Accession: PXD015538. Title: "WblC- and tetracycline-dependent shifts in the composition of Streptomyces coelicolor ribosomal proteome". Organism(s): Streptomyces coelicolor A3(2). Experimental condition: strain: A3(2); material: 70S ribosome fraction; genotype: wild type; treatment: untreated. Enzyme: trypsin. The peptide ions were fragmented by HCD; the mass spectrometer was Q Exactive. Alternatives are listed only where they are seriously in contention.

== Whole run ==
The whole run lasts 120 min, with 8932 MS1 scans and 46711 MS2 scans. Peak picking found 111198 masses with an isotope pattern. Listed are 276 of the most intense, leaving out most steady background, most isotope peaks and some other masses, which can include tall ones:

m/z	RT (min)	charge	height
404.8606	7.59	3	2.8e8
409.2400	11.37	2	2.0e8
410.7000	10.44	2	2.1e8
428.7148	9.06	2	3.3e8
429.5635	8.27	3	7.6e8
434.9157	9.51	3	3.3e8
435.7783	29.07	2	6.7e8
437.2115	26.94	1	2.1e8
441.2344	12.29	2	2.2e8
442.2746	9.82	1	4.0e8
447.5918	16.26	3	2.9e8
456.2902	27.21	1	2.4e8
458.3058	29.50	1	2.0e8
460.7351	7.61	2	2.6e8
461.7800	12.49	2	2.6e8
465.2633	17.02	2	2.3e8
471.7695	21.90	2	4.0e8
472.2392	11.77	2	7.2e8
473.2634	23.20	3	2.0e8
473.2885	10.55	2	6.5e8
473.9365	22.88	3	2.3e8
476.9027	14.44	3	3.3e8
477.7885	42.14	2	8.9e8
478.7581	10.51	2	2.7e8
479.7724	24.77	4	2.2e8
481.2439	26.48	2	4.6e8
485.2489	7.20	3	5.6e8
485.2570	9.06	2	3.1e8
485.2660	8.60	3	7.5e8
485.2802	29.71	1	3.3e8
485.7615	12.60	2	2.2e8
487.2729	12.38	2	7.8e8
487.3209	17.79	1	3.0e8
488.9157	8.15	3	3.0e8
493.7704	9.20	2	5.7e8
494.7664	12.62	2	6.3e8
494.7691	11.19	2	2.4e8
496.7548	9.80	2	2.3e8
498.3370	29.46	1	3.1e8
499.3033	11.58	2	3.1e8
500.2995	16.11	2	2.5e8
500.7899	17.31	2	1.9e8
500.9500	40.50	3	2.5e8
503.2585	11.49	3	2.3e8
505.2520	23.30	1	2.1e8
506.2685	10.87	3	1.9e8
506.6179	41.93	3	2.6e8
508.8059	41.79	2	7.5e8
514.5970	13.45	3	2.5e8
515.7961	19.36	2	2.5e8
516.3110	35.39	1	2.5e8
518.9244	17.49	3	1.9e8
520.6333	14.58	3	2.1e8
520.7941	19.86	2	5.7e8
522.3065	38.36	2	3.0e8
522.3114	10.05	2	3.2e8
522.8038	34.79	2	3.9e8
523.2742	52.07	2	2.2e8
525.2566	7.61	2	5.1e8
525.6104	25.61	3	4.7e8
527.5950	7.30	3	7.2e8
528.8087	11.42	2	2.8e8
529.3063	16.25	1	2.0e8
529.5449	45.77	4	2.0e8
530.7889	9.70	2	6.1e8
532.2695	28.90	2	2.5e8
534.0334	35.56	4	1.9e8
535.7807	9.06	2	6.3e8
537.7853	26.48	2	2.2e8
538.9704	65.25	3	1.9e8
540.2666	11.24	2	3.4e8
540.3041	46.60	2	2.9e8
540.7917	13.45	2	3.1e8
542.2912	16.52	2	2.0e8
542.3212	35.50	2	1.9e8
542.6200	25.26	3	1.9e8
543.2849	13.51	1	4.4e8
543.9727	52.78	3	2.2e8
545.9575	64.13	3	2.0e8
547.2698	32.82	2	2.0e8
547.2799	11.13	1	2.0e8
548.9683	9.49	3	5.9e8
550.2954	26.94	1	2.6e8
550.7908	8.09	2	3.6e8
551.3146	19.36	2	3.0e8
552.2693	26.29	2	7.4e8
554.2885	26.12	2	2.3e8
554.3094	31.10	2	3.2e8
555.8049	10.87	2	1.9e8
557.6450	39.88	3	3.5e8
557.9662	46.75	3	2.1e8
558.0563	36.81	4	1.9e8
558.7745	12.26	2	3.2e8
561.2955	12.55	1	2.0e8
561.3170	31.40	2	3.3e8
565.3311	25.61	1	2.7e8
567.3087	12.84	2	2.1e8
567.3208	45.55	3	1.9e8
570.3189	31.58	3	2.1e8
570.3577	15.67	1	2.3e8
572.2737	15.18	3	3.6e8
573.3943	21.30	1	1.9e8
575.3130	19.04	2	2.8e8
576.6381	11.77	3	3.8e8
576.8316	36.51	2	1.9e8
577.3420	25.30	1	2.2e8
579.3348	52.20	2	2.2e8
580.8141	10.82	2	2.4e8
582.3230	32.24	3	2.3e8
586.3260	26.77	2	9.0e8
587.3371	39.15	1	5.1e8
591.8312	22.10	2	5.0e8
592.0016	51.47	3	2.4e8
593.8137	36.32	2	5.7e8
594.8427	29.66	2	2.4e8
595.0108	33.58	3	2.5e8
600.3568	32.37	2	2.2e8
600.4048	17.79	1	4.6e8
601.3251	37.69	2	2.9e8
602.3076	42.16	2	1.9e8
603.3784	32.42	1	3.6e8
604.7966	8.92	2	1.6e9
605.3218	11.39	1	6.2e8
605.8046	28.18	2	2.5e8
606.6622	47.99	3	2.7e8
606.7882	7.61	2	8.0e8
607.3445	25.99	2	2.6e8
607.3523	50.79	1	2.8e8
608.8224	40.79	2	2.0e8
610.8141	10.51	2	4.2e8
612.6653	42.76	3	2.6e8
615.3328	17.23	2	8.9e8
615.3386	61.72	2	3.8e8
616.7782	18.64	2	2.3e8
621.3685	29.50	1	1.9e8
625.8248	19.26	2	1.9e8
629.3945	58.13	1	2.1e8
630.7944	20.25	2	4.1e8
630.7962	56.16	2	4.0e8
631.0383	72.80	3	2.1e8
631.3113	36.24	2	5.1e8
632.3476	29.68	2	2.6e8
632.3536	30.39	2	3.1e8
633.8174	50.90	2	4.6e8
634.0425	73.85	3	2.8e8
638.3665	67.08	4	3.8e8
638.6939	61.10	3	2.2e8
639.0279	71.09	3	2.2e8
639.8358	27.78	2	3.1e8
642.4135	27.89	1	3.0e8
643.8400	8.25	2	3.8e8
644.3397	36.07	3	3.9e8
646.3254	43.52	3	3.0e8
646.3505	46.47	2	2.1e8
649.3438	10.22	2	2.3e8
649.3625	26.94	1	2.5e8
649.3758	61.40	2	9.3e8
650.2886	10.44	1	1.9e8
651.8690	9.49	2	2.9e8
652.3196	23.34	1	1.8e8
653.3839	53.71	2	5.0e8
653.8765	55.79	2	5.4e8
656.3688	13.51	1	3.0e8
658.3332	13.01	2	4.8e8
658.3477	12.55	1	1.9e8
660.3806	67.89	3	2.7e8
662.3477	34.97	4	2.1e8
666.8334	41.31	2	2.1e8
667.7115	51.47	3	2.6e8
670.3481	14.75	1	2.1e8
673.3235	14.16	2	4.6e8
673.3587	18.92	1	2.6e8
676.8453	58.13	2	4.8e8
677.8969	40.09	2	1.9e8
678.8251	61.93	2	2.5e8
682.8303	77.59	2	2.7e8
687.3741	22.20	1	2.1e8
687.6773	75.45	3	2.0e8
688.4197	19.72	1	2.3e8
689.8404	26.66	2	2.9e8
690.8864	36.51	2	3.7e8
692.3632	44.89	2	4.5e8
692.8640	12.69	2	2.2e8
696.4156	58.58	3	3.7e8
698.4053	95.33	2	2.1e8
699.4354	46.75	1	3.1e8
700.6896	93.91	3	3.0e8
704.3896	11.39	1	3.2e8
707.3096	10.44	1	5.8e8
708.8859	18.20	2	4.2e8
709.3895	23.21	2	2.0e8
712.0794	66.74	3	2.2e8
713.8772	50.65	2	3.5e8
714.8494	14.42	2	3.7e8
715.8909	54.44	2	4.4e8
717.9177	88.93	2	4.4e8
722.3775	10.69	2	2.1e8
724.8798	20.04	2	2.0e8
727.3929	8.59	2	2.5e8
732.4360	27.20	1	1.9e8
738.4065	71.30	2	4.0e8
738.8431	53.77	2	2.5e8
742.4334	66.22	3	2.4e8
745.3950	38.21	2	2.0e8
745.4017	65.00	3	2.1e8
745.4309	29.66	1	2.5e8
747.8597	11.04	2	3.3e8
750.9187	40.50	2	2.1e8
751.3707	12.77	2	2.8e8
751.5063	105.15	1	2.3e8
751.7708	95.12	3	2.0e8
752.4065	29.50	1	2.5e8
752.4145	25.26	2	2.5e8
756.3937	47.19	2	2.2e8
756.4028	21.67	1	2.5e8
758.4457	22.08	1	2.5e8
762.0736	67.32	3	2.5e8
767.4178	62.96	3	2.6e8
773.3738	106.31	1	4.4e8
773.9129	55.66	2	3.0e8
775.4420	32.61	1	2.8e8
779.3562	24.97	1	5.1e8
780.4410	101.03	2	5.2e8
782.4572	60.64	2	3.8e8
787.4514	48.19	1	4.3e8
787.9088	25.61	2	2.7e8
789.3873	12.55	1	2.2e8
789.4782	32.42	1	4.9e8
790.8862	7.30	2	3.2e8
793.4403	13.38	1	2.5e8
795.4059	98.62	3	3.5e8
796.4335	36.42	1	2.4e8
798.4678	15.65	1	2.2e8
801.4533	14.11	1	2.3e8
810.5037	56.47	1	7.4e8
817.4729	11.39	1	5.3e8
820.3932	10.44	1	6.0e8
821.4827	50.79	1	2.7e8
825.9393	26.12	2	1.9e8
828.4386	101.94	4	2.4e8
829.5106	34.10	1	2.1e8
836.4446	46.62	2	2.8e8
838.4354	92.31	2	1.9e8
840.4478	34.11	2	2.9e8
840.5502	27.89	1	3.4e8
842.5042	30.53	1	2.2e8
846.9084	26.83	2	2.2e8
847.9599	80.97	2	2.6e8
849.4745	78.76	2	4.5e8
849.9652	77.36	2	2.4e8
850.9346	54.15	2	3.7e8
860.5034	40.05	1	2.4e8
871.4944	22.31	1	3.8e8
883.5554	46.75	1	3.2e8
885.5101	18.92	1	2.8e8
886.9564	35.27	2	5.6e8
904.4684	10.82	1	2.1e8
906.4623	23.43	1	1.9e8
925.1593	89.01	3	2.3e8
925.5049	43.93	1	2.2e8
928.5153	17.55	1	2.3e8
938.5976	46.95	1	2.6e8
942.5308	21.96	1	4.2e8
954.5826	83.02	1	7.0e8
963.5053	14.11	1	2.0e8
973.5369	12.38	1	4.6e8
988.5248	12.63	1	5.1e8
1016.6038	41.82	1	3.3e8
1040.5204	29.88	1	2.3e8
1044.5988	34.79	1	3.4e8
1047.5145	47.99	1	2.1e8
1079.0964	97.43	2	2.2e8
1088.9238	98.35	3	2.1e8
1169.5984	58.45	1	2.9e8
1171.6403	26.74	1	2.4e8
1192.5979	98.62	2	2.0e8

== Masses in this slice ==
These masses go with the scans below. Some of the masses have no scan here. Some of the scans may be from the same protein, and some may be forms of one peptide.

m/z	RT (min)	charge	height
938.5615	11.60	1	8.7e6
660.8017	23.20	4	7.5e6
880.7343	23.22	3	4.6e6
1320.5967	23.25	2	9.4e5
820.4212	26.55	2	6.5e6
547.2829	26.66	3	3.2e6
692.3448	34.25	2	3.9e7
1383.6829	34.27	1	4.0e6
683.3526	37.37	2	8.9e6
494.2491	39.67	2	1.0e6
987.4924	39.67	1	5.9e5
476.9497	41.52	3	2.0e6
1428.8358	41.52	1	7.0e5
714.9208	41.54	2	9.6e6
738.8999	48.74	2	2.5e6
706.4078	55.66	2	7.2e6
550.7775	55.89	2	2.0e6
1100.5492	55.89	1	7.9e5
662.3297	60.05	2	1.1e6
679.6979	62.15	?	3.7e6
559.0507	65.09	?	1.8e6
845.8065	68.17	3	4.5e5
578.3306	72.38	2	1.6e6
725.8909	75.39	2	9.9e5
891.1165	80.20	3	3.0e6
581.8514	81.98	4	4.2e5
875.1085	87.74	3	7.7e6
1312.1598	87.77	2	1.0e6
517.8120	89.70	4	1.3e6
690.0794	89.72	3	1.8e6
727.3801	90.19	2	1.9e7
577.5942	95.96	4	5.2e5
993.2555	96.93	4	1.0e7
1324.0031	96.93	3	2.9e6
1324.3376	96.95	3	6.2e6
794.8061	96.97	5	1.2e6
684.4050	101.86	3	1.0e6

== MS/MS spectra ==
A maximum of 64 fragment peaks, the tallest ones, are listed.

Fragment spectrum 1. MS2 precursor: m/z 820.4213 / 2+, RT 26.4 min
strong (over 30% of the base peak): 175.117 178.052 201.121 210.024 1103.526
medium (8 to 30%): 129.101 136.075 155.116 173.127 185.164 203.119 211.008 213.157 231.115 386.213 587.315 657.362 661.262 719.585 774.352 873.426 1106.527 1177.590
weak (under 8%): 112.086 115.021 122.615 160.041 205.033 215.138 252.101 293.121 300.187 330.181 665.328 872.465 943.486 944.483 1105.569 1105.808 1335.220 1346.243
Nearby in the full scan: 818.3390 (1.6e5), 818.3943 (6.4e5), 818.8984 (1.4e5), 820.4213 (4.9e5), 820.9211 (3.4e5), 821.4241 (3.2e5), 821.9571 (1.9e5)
Putative peptide: SLVYAYANTPERQK 90%
Protein: BldKB, putative ABC transport system lipoprotein (bldKB, Q93IU2)
Identified fragments: y5 (657.362), y7 (872.465), y8 (943.486), y10 (1177.590), b2 (201.121), b3 (300.187), y1-18 (129.101), a2 (173.127), immonium R-17 (112.086), immonium Y (136.075), y8 iso1 (944.483)

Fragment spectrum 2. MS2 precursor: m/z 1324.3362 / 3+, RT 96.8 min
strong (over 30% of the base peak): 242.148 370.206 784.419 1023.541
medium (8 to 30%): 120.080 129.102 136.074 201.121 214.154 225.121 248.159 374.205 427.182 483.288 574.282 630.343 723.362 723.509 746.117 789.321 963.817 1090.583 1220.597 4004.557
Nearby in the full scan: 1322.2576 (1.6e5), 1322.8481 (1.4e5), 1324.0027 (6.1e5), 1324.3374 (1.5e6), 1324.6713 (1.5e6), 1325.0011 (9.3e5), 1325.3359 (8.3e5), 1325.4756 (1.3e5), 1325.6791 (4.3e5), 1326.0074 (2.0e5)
Putative peptide: IQQITDTAEATKAWAELNEYISKEVNPAAPIYYTK isolated at M+1 55%; or something unlisted 45%
Protein: BldKB, putative ABC transport system lipoprotein (bldKB, Q93IU2), if the peptide is right
Identified fragments: y2 (248.159), y4 (574.282), y6 (784.419), y9 (1023.541), b2 (242.148), b3 (370.206), b4 (483.288), y1-18 (129.102), b2-17 (225.121), a2 (214.154), int. IS (201.121), int. PIY (374.205), immonium Y (136.074)

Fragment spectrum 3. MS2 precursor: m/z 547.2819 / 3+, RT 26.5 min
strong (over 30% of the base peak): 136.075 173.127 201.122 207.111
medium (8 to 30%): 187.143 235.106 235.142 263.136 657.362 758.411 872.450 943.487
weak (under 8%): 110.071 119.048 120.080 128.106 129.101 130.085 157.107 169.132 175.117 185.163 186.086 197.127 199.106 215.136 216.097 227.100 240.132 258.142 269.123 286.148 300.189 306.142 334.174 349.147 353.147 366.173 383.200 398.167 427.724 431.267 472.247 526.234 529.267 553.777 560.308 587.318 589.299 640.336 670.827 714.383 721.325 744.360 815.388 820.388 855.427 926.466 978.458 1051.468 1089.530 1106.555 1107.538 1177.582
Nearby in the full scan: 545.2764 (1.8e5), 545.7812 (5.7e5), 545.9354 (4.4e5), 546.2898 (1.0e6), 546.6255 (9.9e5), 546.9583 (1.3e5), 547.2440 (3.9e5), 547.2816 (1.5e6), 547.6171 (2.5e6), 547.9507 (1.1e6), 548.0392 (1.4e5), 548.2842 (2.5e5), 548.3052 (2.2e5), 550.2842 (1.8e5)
The same neutral mass as scan 1, at another charge and at about the same time. The peaks in common include scan 1's b2, b3, y5, y7, y8 and y10.
Putative peptide: SLVYAYANTPERQK 99%
Protein: BldKB, putative ABC transport system lipoprotein (bldKB, Q93IU2)
Identified fragments: y3 (431.267), y4 (560.308), y5 (657.362), y6 (758.411), y7 (872.450), y8 (943.487), y8(2+) (472.247), y9 (1106.555), y9(2+) (553.777), y10 (1177.582), y10(2+) (589.299), y11(2+) (670.827), b2 (201.122), b3 (300.189), y1-18 (129.101), y1-17 (130.085), y2-17 (258.142), y5-17 (640.336), y7-17 (855.427), y7-18(2+) (427.724), y8-17 (926.466), y9-17 (1089.530), a2 (173.127), int. AN (186.086), int. TP (199.106), int. YA-28 (207.111), int. NT (216.097), int. PE (227.100), int. YA (235.106), int. VY-28 (235.142), int. VY (263.136), int. ER (286.148), int. AYA (306.142), int. VYA (334.174), int. YAN (349.147), int. PER (383.200), int. YAY (398.167), immonium Y (136.075)

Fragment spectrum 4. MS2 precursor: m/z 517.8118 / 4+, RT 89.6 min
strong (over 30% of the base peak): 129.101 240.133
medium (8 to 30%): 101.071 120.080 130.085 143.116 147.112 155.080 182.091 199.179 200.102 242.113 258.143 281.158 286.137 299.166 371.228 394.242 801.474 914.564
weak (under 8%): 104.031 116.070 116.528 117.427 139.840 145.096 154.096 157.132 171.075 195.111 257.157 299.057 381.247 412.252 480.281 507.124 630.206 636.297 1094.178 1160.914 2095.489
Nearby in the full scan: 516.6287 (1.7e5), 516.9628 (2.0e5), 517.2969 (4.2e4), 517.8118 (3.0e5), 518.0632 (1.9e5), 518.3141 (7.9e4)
Putative peptide: QAVLISTALEKIGLDIQKK 90%
Protein: BldKB, putative ABC transport system lipoprotein (bldKB, Q93IU2)
Identified fragments: y1 (147.112), y7 (801.474), y8 (914.564), b2 (200.102), b3 (299.166), b4 (412.252), y1-18 (129.101), y1-17 (130.085), b2-18 (182.091), b3-18 (281.158), b4-18 (394.242), a1 (101.071), int. GLD (286.137), int. LEK (371.228)

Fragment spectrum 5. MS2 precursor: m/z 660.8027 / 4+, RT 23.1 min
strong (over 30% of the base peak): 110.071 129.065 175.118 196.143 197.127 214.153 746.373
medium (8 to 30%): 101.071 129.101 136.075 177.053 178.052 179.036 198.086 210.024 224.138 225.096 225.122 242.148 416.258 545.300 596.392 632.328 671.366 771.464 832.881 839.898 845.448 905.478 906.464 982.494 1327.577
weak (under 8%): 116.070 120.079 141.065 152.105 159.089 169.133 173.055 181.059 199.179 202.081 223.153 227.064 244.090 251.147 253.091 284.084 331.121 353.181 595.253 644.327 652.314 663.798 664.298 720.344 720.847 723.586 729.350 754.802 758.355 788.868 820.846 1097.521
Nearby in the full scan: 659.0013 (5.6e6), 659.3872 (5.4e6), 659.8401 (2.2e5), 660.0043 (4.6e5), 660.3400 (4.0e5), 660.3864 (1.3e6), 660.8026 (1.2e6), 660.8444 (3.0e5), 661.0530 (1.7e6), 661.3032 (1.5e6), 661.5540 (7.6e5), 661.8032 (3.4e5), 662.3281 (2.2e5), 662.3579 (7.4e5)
Putative peptide: QIQDGASNYSHINDDHVNSEIQR 99%
Protein: BldKB, putative ABC transport system lipoprotein (bldKB, Q93IU2)
Identified fragments: y1 (175.118), y3 (416.258), y4 (545.300), y5 (632.328), y6 (746.373), y7 (845.448), y8 (982.494), y9 (1097.521), y11(2+) (663.798), y12(2+) (720.344), y13(2+) (788.868), b2 (242.148), y6-17 (729.350), b2-18 (224.138), b2-17 (225.122), b3-17 (353.181), b15-18(2+) (820.846), a1 (101.071), a2 (214.153), int. GA (129.065), int. DG (173.055), int. SN (202.081), int. HI-28 (223.153), int. SH (225.096), int. QD (244.090), int. HI (251.147), int. DH (253.091), int. NSE (331.121), immonium H (110.071), immonium Y (136.075), y11(2+) iso1 (664.298), y12(2+) iso1 (720.847)

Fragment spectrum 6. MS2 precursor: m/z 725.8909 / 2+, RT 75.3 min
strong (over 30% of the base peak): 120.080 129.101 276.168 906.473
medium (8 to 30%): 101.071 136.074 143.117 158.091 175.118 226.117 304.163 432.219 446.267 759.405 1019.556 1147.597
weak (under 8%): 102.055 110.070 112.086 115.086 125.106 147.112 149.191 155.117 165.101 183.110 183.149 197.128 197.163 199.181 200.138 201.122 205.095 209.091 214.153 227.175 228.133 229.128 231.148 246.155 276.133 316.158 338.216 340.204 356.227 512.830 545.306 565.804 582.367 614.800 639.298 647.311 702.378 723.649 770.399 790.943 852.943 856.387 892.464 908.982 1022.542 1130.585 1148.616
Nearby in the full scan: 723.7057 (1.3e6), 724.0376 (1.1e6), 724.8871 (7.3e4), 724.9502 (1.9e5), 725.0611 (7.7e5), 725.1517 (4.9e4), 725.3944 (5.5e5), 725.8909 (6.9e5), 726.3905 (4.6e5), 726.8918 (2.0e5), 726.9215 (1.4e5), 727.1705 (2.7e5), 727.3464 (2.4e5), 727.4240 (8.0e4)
Putative peptide: [Carbamidomethyl]-VFQIFGSNVGGIR 65%; or something unlisted 35%
Protein: BldKB, putative ABC transport system lipoprotein (bldKB, Q93IU2), if the peptide is right
Identified fragments: y1 (175.118), y7 (702.378), y8 (759.405), y9 (906.473), y10 (1019.556), b2 (304.163), b3 (432.219), b4 (545.306), y1-17 (158.091), y11-17 (1130.585), a1 (129.101), a2 (276.168), int. FG (205.095), int. GGI (228.133), int. FQ (276.133), immonium Q (101.071), immonium R-17 (112.086), immonium F (120.080)

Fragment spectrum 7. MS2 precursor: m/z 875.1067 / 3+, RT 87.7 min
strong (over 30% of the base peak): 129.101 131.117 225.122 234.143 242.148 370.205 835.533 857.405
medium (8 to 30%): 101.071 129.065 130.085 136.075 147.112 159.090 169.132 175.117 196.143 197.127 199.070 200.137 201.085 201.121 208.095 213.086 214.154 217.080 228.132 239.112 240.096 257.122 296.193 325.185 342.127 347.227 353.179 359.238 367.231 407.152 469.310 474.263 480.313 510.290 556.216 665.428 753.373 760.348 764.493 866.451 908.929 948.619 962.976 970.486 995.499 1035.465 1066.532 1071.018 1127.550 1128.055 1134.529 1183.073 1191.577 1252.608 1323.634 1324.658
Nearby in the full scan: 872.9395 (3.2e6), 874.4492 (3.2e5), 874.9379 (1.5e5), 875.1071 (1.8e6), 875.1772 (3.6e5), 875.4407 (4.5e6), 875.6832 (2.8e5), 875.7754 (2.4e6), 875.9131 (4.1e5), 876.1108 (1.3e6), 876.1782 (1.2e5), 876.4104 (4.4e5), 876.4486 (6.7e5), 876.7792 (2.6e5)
Putative peptide: IQQITDTAEATKAWAELNEYISK 99%
Protein: BldKB, putative ABC transport system lipoprotein (bldKB, Q93IU2)
Identified fragments: y1 (147.112), y2 (234.143), y3 (347.227), y4 (510.290), y6 (753.373), y7 (866.451), y8 (995.499), y9 (1066.532), y10 (1252.608), y11 (1323.634), y17(2+) (962.976), y19(2+) (1071.018), y20(2+) (1127.550), y21(2+) (1191.577), b2 (242.148), b3 (370.205), y1-18 (129.101), y1-17 (130.085), y21-17(2+) (1183.073), b2-17 (225.122), b3-17 (353.179), a2 (214.154), int. NEY (407.152), immonium Q (101.071), immonium Y (136.075), immonium W (159.090), y20(2+) iso1 (1128.055)

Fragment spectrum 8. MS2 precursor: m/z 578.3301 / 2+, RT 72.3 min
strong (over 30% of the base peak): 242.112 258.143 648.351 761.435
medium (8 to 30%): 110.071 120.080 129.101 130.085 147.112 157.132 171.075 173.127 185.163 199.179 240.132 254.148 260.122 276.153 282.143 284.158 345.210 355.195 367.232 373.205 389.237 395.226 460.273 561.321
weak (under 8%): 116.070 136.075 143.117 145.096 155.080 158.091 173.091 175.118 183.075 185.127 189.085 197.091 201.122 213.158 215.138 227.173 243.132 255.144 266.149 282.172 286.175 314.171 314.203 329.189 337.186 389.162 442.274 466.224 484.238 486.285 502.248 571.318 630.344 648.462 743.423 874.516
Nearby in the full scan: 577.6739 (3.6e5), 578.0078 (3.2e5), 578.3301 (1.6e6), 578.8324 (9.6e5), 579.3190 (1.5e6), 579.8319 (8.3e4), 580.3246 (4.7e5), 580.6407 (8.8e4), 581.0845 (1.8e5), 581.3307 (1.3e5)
Putative peptide: [Gln->pyro-Glu]-QAVLISTALEK 99%
Protein: BldKB, putative ABC transport system lipoprotein (bldKB, Q93IU2)
Identified fragments: y1 (147.112), y2 (276.153), y3 (389.237), y4 (460.273), y5 (561.321), y6 (648.351), y7 (761.435), y8 (874.516), b2 (183.075), b3 (282.143), b4 (395.226), y1-18 (129.101), y1-17 (130.085), y2-18 (258.143), y6-18 (630.344), y7-18 (743.423), a2 (155.080), a3 (254.148), a4 (367.232), int. TA-28 (145.096), int. AL-28 (157.132), int. ST-18 (171.075), int. TA (173.091), int. IS-28 (173.127), int. AL (185.127), int. VL-28 (185.163), int. ST (189.085), int. LI-28 (199.179), int. IS (201.122), int. VL (213.158), int. LE-28 (215.138), int. LI (227.173), int. STA-18 (242.112), int. LE (243.132), int. STA (260.122), int. TAL (286.175), int. ALE (314.171), int. LIS (314.203), int. ISTA (373.205)

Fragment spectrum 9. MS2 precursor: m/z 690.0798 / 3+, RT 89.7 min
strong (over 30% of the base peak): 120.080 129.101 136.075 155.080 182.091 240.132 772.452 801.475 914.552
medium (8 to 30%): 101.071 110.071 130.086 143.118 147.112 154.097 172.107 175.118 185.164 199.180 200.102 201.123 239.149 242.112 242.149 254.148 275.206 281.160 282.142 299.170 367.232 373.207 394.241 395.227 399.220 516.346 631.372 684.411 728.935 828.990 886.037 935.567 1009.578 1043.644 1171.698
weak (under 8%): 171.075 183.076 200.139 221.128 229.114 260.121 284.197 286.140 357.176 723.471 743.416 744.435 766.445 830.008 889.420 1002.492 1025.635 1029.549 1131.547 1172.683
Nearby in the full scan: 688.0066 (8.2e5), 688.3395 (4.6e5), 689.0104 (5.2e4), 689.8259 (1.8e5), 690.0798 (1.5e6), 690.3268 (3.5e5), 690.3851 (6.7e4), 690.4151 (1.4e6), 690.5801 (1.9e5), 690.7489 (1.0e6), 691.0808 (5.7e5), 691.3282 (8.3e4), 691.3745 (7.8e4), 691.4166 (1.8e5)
Same neutral mass as scan 4, at another charge and at about the same time. Recurring here: that scan's b2, b3, y1, y7 and y8.
Putative peptide: QAVLISTALEKIGLDIQKK 99%
Protein: BldKB, putative ABC transport system lipoprotein (bldKB, Q93IU2)
Identified fragments: y1 (147.112), y2 (275.206), y4 (516.346), y5 (631.372), y7 (801.475), y8 (914.552), y10 (1171.698), y13(2+) (728.935), y14(2+) (772.452), y15(2+) (828.990), b2 (200.102), b3 (299.170), y1-18 (129.101), y1-17 (130.086), y9-17 (1025.635), b2-18 (182.091), b2-17 (183.076), b3-18 (281.160), b3-17 (282.142), b4-18 (394.241), b4-17 (395.227), b8-18 (766.445), a1 (101.071), a2 (172.107), int. IS (201.123), int. LD (229.114), int. STA-18 (242.112), int. IQ (242.149), int. STA (260.121), int. AVL (284.197), int. GLD (286.140), int. DIQ (357.176), int. ISTA (373.207), int. IGLD (399.220)

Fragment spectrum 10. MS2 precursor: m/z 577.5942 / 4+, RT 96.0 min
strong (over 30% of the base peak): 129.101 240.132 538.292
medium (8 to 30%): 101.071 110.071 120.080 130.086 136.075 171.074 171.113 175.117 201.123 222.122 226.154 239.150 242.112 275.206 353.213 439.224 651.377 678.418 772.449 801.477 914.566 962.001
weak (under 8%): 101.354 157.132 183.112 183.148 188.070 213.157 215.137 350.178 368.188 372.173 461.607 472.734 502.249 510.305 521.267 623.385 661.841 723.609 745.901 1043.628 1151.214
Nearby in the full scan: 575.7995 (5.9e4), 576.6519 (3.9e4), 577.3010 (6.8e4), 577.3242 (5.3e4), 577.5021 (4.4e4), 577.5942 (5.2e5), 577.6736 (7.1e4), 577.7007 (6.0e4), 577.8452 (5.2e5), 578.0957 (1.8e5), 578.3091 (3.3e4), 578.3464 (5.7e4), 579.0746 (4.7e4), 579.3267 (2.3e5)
Against scan 4, this peptide measures about 239.13 Da heavier. The peaks in common include that scan's y7 and y8. Moved by the same mass: scan 4's b2 to 439.224 (b4 here), b3 to 538.292 (b5 here), b4 to 651.377 (b6 here).
Putative peptide: [Gln->pyro-Glu]-QKQAVLISTALEKIGLDIQKK 99%
Protein: BldKB, putative ABC transport system lipoprotein (bldKB, Q93IU2)
Identified fragments: y2 (275.206), y7 (801.477), y8 (914.566), y12(2+) (678.418), y14(2+) (772.449), b2 (240.132), b3 (368.188), b4 (439.224), b5 (538.292), b6 (651.377), y1-18 (129.101), y1-17 (130.086), b2-18 (222.122), b3-18 (350.178), b5-17 (521.267), a6 (623.385), immonium Q (101.071)

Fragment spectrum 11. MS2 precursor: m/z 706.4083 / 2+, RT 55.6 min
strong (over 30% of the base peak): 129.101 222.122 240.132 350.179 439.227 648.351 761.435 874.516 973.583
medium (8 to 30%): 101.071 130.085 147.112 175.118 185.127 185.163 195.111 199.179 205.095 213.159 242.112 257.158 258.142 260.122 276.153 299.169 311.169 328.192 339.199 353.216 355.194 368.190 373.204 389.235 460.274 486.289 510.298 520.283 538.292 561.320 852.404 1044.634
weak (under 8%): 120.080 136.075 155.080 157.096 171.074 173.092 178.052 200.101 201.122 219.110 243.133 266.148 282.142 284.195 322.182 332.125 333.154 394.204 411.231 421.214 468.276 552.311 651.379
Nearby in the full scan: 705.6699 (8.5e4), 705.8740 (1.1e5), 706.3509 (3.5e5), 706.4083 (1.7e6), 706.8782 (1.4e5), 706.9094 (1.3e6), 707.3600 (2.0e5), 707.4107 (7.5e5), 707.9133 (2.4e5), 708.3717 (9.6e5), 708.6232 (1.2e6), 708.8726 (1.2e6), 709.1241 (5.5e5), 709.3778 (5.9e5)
Against scan 8, this peptide measures about 256.16 Da heavier. The peaks in common include scan 8's y1, y2, y3, y4, y5, y6, y7 and y8. Moved by the same mass: scan 8's b2 to 439.227 (b4 here), b3 to 538.292 (b5 here), b4 to 651.379 (b6 here).
Putative peptide: [Gln->pyro-Glu]-QKQAVLISTALEK 99%
Protein: BldKB, putative ABC transport system lipoprotein (bldKB, Q93IU2)
Identified fragments: y1 (147.112), y2 (276.153), y3 (389.235), y4 (460.274), y5 (561.320), y6 (648.351), y7 (761.435), y8 (874.516), y9 (973.583), y10 (1044.634), b2 (240.132), b3 (368.190), b4 (439.227), b5 (538.292), b6 (651.379), y1-18 (129.101), y1-17 (130.085), y2-18 (258.142), b2-18 (222.122), b3-18 (350.179), b4-18 (421.214), b5-18 (520.283), a4 (411.231), a5 (510.298), int. TA-18 (155.080), int. TA (173.092), int. AL (185.127), int. VL-28 (185.163), int. QA (200.101), int. IS (201.122), int. VL (213.159), int. STA-18 (242.112), int. LE (243.133), int. KQ (257.158), int. STA (260.122), int. AVL (284.195), int. QAV (299.169), int. ISTA (373.204), immonium Q (101.071)

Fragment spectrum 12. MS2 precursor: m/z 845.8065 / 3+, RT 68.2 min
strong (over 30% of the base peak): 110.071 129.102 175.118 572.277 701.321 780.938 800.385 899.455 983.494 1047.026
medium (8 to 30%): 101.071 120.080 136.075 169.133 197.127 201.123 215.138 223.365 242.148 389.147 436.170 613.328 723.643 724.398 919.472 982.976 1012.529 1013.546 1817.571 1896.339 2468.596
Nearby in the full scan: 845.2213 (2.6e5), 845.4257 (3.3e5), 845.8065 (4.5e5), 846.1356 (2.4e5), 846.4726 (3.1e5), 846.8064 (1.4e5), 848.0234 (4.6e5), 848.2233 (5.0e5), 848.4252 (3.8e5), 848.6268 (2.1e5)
Putative peptide: unassigned

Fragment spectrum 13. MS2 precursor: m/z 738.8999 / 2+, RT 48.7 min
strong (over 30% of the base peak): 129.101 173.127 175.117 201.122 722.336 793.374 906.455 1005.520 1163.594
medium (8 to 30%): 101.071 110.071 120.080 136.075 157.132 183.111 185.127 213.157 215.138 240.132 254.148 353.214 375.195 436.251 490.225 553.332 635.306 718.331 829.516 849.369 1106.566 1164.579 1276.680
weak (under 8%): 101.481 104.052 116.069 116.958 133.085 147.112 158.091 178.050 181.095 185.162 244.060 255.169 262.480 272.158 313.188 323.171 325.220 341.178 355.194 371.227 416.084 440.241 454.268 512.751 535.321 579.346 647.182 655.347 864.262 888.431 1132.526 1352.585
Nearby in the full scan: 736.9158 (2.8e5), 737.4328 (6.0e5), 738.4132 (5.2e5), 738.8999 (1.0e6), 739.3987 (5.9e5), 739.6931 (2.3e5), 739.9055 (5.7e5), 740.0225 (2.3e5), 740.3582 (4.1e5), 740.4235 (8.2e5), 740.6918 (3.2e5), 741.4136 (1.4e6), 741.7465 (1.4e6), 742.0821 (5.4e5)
Putative peptide: TVIGTVLASSSSAQR 99%
Protein: D-alanyl-D-alanine carboxypeptidase (dacA, Q9XA66)
Identified fragments: y1 (175.117), y6 (635.306), y7 (722.336), y8 (793.374), y9 (906.455), y10 (1005.520), y11 (1106.566), y12 (1163.594), y13 (1276.680), b2 (201.122), b4 (371.227), y1-17 (158.091), b2-18 (183.111), b4-18 (353.214), b5-18 (454.268), b6-18 (553.332), a2 (173.127), int. LA-28 (157.132), int. LA (185.127), int. VI-28 (185.162), int. VI (213.157), int. IGT-18 (254.148), int. IGT (272.158), immonium Q (101.071)

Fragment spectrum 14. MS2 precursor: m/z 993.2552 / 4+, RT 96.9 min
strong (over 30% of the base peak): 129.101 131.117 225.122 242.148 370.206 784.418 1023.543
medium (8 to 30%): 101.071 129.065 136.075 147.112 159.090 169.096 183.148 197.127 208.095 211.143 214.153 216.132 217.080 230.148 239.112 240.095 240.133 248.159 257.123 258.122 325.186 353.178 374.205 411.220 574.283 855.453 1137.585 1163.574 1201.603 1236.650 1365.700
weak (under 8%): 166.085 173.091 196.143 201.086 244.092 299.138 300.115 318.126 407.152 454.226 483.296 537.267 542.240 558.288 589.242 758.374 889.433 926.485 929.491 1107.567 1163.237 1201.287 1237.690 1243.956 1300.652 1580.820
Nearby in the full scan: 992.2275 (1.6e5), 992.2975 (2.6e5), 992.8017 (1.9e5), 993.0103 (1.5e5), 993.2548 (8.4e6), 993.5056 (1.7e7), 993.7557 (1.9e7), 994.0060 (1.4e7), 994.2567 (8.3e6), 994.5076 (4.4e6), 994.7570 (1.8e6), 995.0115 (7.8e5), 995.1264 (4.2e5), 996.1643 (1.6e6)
Compared with scan 7, the neutral mass is about 1346.69 Da heavier. The peaks in common include that scan's b2, b3 and y1. Shifted by that mass: that scan's y2 to 1580.820 (y14 here).
Putative peptide: IQQITDTAEATKAWAELNEYISKEVNPAAPIYYTK 90%
Protein: BldKB, putative ABC transport system lipoprotein (bldKB, Q93IU2)
Identified fragments: y1 (147.112), y2 (248.159), y3 (411.220), y4 (574.283), y6 (784.418), y7 (855.453), y8 (926.485), y9 (1023.543), y10 (1137.585), y11 (1236.650), y12 (1365.700), y14 (1580.820), y31(3+) (1163.237), b2 (242.148), b3 (370.206), y1-18 (129.101), y2-18 (230.148), b2-17 (225.122), b3-17 (353.178), a2 (214.153), int. PA (169.096), int. TA (173.091), int. PI-28 (183.148), int. AE (201.086), int. PI (211.143), int. SK (216.132), int. TD (217.080), int. PAA (240.133), int. NE (244.092), int. QQ (257.123), int. AW (258.122), int. TDT-18 (300.115), int. TDT (318.126), int. PIY (374.205), int. NEY (407.152), int. PIYY (537.267), immonium Q (101.071), immonium Y (136.075), immonium W (159.090), y31(3+) iso1 (1163.574)

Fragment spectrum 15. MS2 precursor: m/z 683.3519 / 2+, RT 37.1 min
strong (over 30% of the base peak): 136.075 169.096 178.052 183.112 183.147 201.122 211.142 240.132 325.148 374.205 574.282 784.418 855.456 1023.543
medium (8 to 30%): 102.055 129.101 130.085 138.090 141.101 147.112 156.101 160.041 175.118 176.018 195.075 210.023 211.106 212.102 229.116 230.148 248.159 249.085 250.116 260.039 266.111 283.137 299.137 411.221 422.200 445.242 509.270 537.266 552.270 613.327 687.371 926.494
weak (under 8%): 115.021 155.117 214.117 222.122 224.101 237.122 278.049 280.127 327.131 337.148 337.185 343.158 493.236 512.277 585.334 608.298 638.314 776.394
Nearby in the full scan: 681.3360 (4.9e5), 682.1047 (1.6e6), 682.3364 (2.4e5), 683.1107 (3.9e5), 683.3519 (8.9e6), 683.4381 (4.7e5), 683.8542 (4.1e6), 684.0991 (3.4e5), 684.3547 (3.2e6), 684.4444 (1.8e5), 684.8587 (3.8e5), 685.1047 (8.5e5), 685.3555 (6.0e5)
Relative to scan 14, this peptide measures about 2604.30 Da lighter. The peaks in common include that scan's y1, y2, y3, y4, y6, y7, y8 and y9.
Putative peptide: EVNPAAPIYYTK 99%
Protein: BldKB, putative ABC transport system lipoprotein (bldKB, Q93IU2)
Identified fragments: y1 (147.112), y2 (248.159), y3 (411.221), y4 (574.282), y5 (687.371), y6 (784.418), y7 (855.456), y8 (926.494), y9 (1023.543), y9(2+) (512.277), b2 (229.116), b3 (343.158), y1-18 (129.101), y1-17 (130.085), y2-18 (230.148), b2-18 (211.106), b3-18 (325.148), b4-18 (422.200), b5-18 (493.236), a1 (102.055), a2 (201.122), int. PA-28 (141.101), int. PA (169.096), int. PI-28 (183.147), int. PI (211.142), int. NP (212.102), int. VN (214.117), int. PAA (240.132), int. NPA (283.137), int. YY-28 (299.137), int. YY (327.131), int. PAAP (337.185), int. PIY (374.205), int. APIY (445.242), int. PIYY (537.266), int. PAAPIY (613.327), int. PIYYT (638.314), immonium Y (136.075)

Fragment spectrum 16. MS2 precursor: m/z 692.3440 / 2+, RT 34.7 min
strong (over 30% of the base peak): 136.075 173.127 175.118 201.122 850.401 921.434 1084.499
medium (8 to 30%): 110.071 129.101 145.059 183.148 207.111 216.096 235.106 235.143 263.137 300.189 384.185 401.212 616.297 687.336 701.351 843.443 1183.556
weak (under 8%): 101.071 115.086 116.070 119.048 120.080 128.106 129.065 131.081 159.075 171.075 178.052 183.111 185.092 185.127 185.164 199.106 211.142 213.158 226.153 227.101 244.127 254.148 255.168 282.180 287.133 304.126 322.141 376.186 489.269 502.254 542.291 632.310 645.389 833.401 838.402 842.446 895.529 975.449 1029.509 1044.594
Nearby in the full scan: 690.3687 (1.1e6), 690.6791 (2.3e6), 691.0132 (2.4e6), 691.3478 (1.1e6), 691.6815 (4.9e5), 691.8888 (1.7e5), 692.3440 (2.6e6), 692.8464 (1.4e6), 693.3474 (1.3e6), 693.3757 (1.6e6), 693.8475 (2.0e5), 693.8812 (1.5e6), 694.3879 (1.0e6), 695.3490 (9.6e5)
Relative to scan 3, the neutral mass is about 256.15 Da lighter. Shared peaks include scan 3's b2 and b3. Moved by the same mass: that scan's y3 to 175.118 (y1 here), y5 to 401.212 (y3 here), y6 to 502.254 (y4 here), y7 to 616.297 (y5 here), y8 to 687.336 (y6 here).
Putative peptide: SLVYAYANTPER 99%
Protein: BldKB, putative ABC transport system lipoprotein (bldKB, Q93IU2)
Identified fragments: y1 (175.118), y3 (401.212), y4 (502.254), y5 (616.297), y6 (687.336), y7 (850.401), y8 (921.434), y9 (1084.499), y10 (1183.556), b2 (201.122), b3 (300.189), y2-17 (287.133), y3-17 (384.185), b2-18 (183.111), b3-18 (282.180), a2 (173.127), int. LV-28 (185.164), int. TP (199.106), int. YA-28 (207.111), int. LV (213.158), int. NT (216.096), int. PE (227.101), int. YA (235.106), int. VY-28 (235.143), int. VY (263.137), immonium Y (136.075)

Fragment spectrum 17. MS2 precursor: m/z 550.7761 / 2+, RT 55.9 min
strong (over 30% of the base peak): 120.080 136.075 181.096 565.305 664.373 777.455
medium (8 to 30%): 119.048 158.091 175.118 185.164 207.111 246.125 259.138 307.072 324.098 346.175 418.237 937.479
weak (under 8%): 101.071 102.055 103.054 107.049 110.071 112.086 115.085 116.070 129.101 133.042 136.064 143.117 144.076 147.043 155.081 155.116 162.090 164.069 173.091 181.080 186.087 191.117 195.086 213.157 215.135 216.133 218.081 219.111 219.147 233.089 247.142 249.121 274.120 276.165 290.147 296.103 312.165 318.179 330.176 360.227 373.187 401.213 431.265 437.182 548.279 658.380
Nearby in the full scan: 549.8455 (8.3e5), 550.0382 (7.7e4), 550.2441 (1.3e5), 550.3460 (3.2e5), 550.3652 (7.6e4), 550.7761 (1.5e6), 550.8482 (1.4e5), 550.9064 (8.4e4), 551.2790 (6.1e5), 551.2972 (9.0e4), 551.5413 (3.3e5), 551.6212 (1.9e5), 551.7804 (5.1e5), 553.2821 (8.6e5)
Putative peptide: YC[Carbamidomethyl]LVFAATR 99%
Protein: D-alanyl-D-alanine carboxypeptidase (dacA, Q9XA66)
Identified fragments: y1 (175.118), y2 (276.165), y4 (418.237), y5 (565.305), y6 (664.373), y7 (777.455), y8 (937.479), b2 (324.098), b3 (437.182), y1-17 (158.091), y2-17 (259.138), y3-17 (330.176), y4-17 (401.213), y5-17 (548.279), a2 (296.103), int. AT-18 (155.081), int. AT (173.091), int. LV-28 (185.164), int. FA-28 (191.117), int. LV (213.157), int. FA (219.111), int. VF-28 (219.147), int. C[Carbamidomethyl]L-28 (246.125), int. VF (247.142), int. C[Carbamidomethyl]L (274.120), int. FAA (290.147), int. VFA (318.179), int. LVF (360.227), int. C[Carbamidomethyl]LV (373.187), int. LVFA (431.265), immonium R-17 (112.086), immonium F (120.080), immonium C(cam) (133.042), immonium Y (136.075)

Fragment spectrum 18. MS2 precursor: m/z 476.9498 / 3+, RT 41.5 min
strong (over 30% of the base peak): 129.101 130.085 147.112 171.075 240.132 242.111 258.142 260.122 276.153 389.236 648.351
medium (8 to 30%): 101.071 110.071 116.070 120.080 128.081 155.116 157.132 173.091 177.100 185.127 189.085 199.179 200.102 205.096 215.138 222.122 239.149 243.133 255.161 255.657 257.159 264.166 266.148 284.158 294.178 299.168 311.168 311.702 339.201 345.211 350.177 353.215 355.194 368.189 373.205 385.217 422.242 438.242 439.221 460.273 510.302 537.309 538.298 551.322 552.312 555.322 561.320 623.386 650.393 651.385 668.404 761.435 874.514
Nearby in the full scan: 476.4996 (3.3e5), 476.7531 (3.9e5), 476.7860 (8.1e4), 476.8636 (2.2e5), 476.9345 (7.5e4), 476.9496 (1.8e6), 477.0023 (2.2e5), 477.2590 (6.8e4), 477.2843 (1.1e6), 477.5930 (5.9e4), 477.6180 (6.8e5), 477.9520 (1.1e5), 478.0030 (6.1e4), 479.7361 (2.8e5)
Relative to scan 11, this peptide measures about 17.03 Da heavier. The peaks in common include that scan's y1, y2, y3, y4, y5, y6, y7 and y8. Moved by the same mass: that scan's b2 to 257.159, b3 to 385.217, b5 to 555.322, b6 to 668.404.
Putative peptide: QKQAVLISTALEK 99%
Protein: BldKB, putative ABC transport system lipoprotein (bldKB, Q93IU2)
Identified fragments: y1 (147.112), y2 (276.153), y3 (389.236), y4 (460.273), y5 (561.320), y6 (648.351), y7 (761.435), y8 (874.514), b2 (257.159), b3 (385.217), b5 (555.322), b6 (668.404), y1-18 (129.101), y1-17 (130.085), y2-18 (258.142), b2-18 (239.149), b2-17 (240.132), b2-18(2+) (120.080), b3-17 (368.189), b4-18 (438.242), b5-18 (537.309), b5-17 (538.298), b6-18 (650.393), a1 (101.071), int. AL-28 (157.132), int. ST-18 (171.075), int. TA (173.091), int. AL (185.127), int. ST (189.085), int. QA (200.102), int. LE-28 (215.138), int. STA-18 (242.111), int. LE (243.133), int. STA (260.122), int. QAV (299.168), int. ISTA (373.205)

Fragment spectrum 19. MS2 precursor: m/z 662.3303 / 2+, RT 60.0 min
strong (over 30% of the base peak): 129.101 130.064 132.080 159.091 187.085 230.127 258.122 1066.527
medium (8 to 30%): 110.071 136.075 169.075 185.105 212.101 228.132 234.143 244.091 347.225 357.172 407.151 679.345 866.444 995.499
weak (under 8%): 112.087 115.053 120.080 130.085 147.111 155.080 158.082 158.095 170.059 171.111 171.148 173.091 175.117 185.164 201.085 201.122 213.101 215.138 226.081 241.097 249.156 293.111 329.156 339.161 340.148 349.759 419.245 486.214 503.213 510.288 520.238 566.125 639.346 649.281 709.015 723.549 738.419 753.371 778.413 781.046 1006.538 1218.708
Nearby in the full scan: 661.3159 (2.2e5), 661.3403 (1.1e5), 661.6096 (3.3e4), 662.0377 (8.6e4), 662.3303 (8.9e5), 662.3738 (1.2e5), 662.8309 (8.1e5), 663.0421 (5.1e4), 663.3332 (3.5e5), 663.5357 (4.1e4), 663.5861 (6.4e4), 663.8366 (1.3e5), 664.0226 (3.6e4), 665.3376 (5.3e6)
Compared with scan 7, this peptide measures about 1299.65 Da lighter. Recurring here: scan 7's y1, y2, y3, y4, y6, y8 and y9.
Putative peptide: AWAELNEYISK 95%
Protein: BldKB, putative ABC transport system lipoprotein (bldKB, Q93IU2)
Identified fragments: y1 (147.111), y2 (234.143), y3 (347.225), y4 (510.288), y6 (753.371), y8 (995.499), y9 (1066.527), b2 (258.122), b3 (329.156), y1-18 (129.101), y1-17 (130.085), a2 (230.127), int. ELN-18 (339.161), int. ELN (357.172), int. NEY (407.151), int. ELNE (486.214), int. LNEY (520.238), immonium Y (136.075), immonium W (159.091)

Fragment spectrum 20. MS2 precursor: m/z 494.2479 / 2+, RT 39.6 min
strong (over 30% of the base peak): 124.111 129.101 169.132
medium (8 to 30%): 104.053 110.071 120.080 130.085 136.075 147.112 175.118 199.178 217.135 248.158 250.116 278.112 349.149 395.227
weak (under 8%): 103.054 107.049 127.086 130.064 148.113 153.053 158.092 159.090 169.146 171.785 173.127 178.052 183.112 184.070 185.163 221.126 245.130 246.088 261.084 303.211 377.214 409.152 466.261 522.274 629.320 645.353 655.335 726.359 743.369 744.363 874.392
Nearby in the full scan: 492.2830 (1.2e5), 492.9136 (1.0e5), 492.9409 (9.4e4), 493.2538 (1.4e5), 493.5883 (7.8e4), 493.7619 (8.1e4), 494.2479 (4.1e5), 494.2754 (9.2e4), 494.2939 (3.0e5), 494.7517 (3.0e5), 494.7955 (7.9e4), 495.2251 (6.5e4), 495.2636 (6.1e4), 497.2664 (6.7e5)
Putative peptide: LMNYAFTK 99%
Protein: D-alanyl-D-alanine carboxypeptidase (dacA, Q9XA66)
Identified fragments: y1 (147.112), y2 (248.158), y3 (395.227), y4 (466.261), y5 (629.320), y6 (743.369), b2 (245.130), y1-18 (129.101), y1-17 (130.085), y3-18 (377.214), a2 (217.135), int. NYA (349.149), int. MNY (409.152), immonium M (104.053), immonium F (120.080), immonium Y (136.075), y1 iso1 (148.113)

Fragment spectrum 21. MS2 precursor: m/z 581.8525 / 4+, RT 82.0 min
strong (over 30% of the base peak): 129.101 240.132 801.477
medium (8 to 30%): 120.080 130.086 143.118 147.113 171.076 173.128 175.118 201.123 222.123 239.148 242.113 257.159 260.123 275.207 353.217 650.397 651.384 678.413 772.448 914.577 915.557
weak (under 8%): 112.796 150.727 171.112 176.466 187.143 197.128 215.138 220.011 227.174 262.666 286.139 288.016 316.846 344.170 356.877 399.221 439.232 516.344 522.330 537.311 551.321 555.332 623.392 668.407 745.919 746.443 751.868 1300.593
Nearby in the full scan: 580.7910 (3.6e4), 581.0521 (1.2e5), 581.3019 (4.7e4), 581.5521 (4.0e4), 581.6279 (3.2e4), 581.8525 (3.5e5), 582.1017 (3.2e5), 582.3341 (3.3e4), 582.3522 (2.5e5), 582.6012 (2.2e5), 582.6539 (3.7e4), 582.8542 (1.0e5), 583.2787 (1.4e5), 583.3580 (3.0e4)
Against scan 10, this peptide measures about 17.03 Da heavier. The peaks in common include scan 10's y2, y7, y8, y12(2+) and y14(2+). Moved by the same mass: scan 10's b2 to 257.159, b5 to 555.332, b6 to 668.407.
Putative peptide: QKQAVLISTALEKIGLDIQKK 99%
Protein: BldKB, putative ABC transport system lipoprotein (bldKB, Q93IU2)
Identified fragments: y1 (147.113), y2 (275.207), y4 (516.344), y7 (801.477), y8 (914.577), y12(2+) (678.413), y14(2+) (772.448), b2 (257.159), b5 (555.332), b6 (668.407), y1-18 (129.101), y1-17 (130.086), b2-18 (239.148), b2-17 (240.132), b2-18(2+) (120.080), b4-17 (439.232), b5-18 (537.311), b6-18 (650.397), b6-17 (651.384), int. STA-18 (242.113), int. STA (260.123), int. GLD (286.139), int. IGLD (399.221)

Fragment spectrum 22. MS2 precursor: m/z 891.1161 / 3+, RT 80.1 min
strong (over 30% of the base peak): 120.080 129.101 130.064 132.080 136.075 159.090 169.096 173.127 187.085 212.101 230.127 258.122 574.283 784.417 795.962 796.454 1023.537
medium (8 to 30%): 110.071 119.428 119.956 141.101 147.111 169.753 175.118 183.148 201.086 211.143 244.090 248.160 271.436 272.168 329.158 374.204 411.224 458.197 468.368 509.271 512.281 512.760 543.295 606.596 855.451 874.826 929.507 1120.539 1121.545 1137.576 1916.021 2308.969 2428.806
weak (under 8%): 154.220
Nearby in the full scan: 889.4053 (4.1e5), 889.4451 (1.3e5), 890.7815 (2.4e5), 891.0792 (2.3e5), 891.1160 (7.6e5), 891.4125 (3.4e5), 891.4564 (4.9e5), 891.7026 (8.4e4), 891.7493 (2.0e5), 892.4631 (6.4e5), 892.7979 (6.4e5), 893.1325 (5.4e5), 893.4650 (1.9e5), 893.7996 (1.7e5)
Putative peptide: AWAELNEYISKEVNPAAPIYYTK isolated at M+1 98%
Protein: BldKB, putative ABC transport system lipoprotein (bldKB, Q93IU2)
Identified fragments: y1 (147.111), y2 (248.160), y3 (411.224), y4 (574.283), y6 (784.417), y7 (855.451), y9 (1023.537), y9(2+) (512.281), y10 (1137.576), b2 (258.122), b3 (329.158), b4 (458.197), y1-18 (129.101), y10-17 (1120.539), b20-18(2+) (1121.545), a2 (230.127), int. PA-28 (141.101), int. PA (169.096), int. PI-28 (183.148), int. AE (201.086), int. PI (211.143), int. NP (212.101), int. NE (244.090), int. PIY (374.204), immonium Y (136.075), immonium W (159.090)

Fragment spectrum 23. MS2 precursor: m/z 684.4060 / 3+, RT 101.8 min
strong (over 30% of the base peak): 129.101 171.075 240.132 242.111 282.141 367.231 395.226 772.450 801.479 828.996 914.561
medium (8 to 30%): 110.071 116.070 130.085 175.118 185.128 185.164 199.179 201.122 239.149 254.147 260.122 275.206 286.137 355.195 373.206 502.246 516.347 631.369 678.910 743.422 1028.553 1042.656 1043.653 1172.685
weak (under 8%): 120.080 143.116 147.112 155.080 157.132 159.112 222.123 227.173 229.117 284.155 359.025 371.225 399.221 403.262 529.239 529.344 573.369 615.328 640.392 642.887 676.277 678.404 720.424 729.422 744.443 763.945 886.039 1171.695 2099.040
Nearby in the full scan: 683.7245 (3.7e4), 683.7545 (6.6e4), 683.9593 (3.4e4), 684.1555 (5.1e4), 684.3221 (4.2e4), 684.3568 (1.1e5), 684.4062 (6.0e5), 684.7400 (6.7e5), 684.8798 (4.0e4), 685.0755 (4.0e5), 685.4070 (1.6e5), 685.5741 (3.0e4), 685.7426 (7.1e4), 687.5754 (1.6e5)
Against scan 9, this peptide measures about 17.02 Da lighter. The peaks in common include that scan's y2, y4, y5, y7, y8, y10, y14(2+) and y15(2+). Moved by the same mass: that scan's b3 to 282.141.
Putative peptide: [Gln->pyro-Glu]-QAVLISTALEKIGLDIQKK 99%
Protein: BldKB, putative ABC transport system lipoprotein (bldKB, Q93IU2)
Identified fragments: y1 (147.112), y2 (275.206), y3 (403.262), y4 (516.347), y5 (631.369), y7 (801.479), y8 (914.561), y9 (1042.656), y10 (1171.695), y11(2+) (642.887), y12(2+) (678.404), y14(2+) (772.450), y15(2+) (828.996), b3 (282.141), b4 (395.226), y1-18 (129.101), y1-17 (130.085), y13-17(2+) (720.424), y14-17(2+) (763.945), a2 (155.080), a3 (254.147), a4 (367.231), int. STA-18 (242.111), int. STA (260.122), int. GLD (286.137), int. LEK (371.225), int. ISTA (373.206), int. IGLD (399.221), y12(2+) iso1 (678.910), y9 iso1 (1043.653)

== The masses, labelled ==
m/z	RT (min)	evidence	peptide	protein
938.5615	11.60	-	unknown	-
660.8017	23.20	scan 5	QIQDGASNYSHINDDHVNSEIQR	bldKB
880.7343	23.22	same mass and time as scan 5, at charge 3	QIQDGASNYSHINDDHVNSEIQR	bldKB
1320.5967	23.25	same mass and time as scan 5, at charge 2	QIQDGASNYSHINDDHVNSEIQR	bldKB
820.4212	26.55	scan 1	SLVYAYANTPERQK	bldKB
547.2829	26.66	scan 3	SLVYAYANTPERQK	bldKB
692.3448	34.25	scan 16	SLVYAYANTPER	bldKB
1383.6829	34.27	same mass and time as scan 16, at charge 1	SLVYAYANTPER	bldKB
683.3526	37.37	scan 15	EVNPAAPIYYTK	bldKB
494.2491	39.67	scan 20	LMNYAFTK	dacA
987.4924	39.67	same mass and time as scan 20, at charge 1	LMNYAFTK	dacA
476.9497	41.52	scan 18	QKQAVLISTALEK	bldKB
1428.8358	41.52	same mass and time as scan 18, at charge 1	QKQAVLISTALEK	bldKB
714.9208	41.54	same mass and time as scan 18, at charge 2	QKQAVLISTALEK	bldKB
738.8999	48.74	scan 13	TVIGTVLASSSSAQR	dacA
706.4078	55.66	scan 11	[Gln->pyro-Glu]-QKQAVLISTALEK	bldKB
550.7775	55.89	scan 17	YC[Carbamidomethyl]LVFAATR	dacA
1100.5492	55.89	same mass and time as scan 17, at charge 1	YC[Carbamidomethyl]LVFAATR	dacA
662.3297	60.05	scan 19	AWAELNEYISK	bldKB
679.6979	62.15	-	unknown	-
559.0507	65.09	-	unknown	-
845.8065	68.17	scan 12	unknown	-
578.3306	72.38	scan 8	[Gln->pyro-Glu]-QAVLISTALEK	bldKB
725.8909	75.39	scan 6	[Carbamidomethyl]-VFQIFGSNVGGIR (uncertain)	bldKB, if the peptide is right
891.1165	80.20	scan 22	AWAELNEYISKEVNPAAPIYYTK isolated at M+1	bldKB
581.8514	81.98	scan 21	QKQAVLISTALEKIGLDIQKK	bldKB
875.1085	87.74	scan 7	IQQITDTAEATKAWAELNEYISK	bldKB
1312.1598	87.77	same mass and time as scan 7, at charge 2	IQQITDTAEATKAWAELNEYISK	bldKB
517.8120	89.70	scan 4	QAVLISTALEKIGLDIQKK	bldKB
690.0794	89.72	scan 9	QAVLISTALEKIGLDIQKK	bldKB
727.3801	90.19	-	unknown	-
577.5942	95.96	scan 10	[Gln->pyro-Glu]-QKQAVLISTALEKIGLDIQKK	bldKB
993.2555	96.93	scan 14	IQQITDTAEATKAWAELNEYISKEVNPAAPIYYTK	bldKB
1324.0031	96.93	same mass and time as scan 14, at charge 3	IQQITDTAEATKAWAELNEYISKEVNPAAPIYYTK	bldKB
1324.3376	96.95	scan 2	IQQITDTAEATKAWAELNEYISKEVNPAAPIYYTK isolated at M+1 (uncertain)	bldKB, if the peptide is right
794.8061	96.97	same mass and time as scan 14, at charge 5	IQQITDTAEATKAWAELNEYISKEVNPAAPIYYTK	bldKB
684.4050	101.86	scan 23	[Gln->pyro-Glu]-QAVLISTALEKIGLDIQKK	bldKB

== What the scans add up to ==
- Scans 1, 3, 4, 5, 7, 8, 9, 10, 11, 14, 15, 16, 18, 19, 21, 22 and 23: 12 peptides of BldKB, putative ABC transport system lipoprotein (bldKB, Q93IU2). These scans cover residues 437-469 and 513-570 of its 600 residues. Scans 2 and 6 may belong here too.
- Scans 13, 17 and 20: 3 peptides of D-alanyl-D-alanine carboxypeptidase (dacA, Q9XA66). These scans cover residues 274-282, 286-300 and 307-314 of its 314 residues.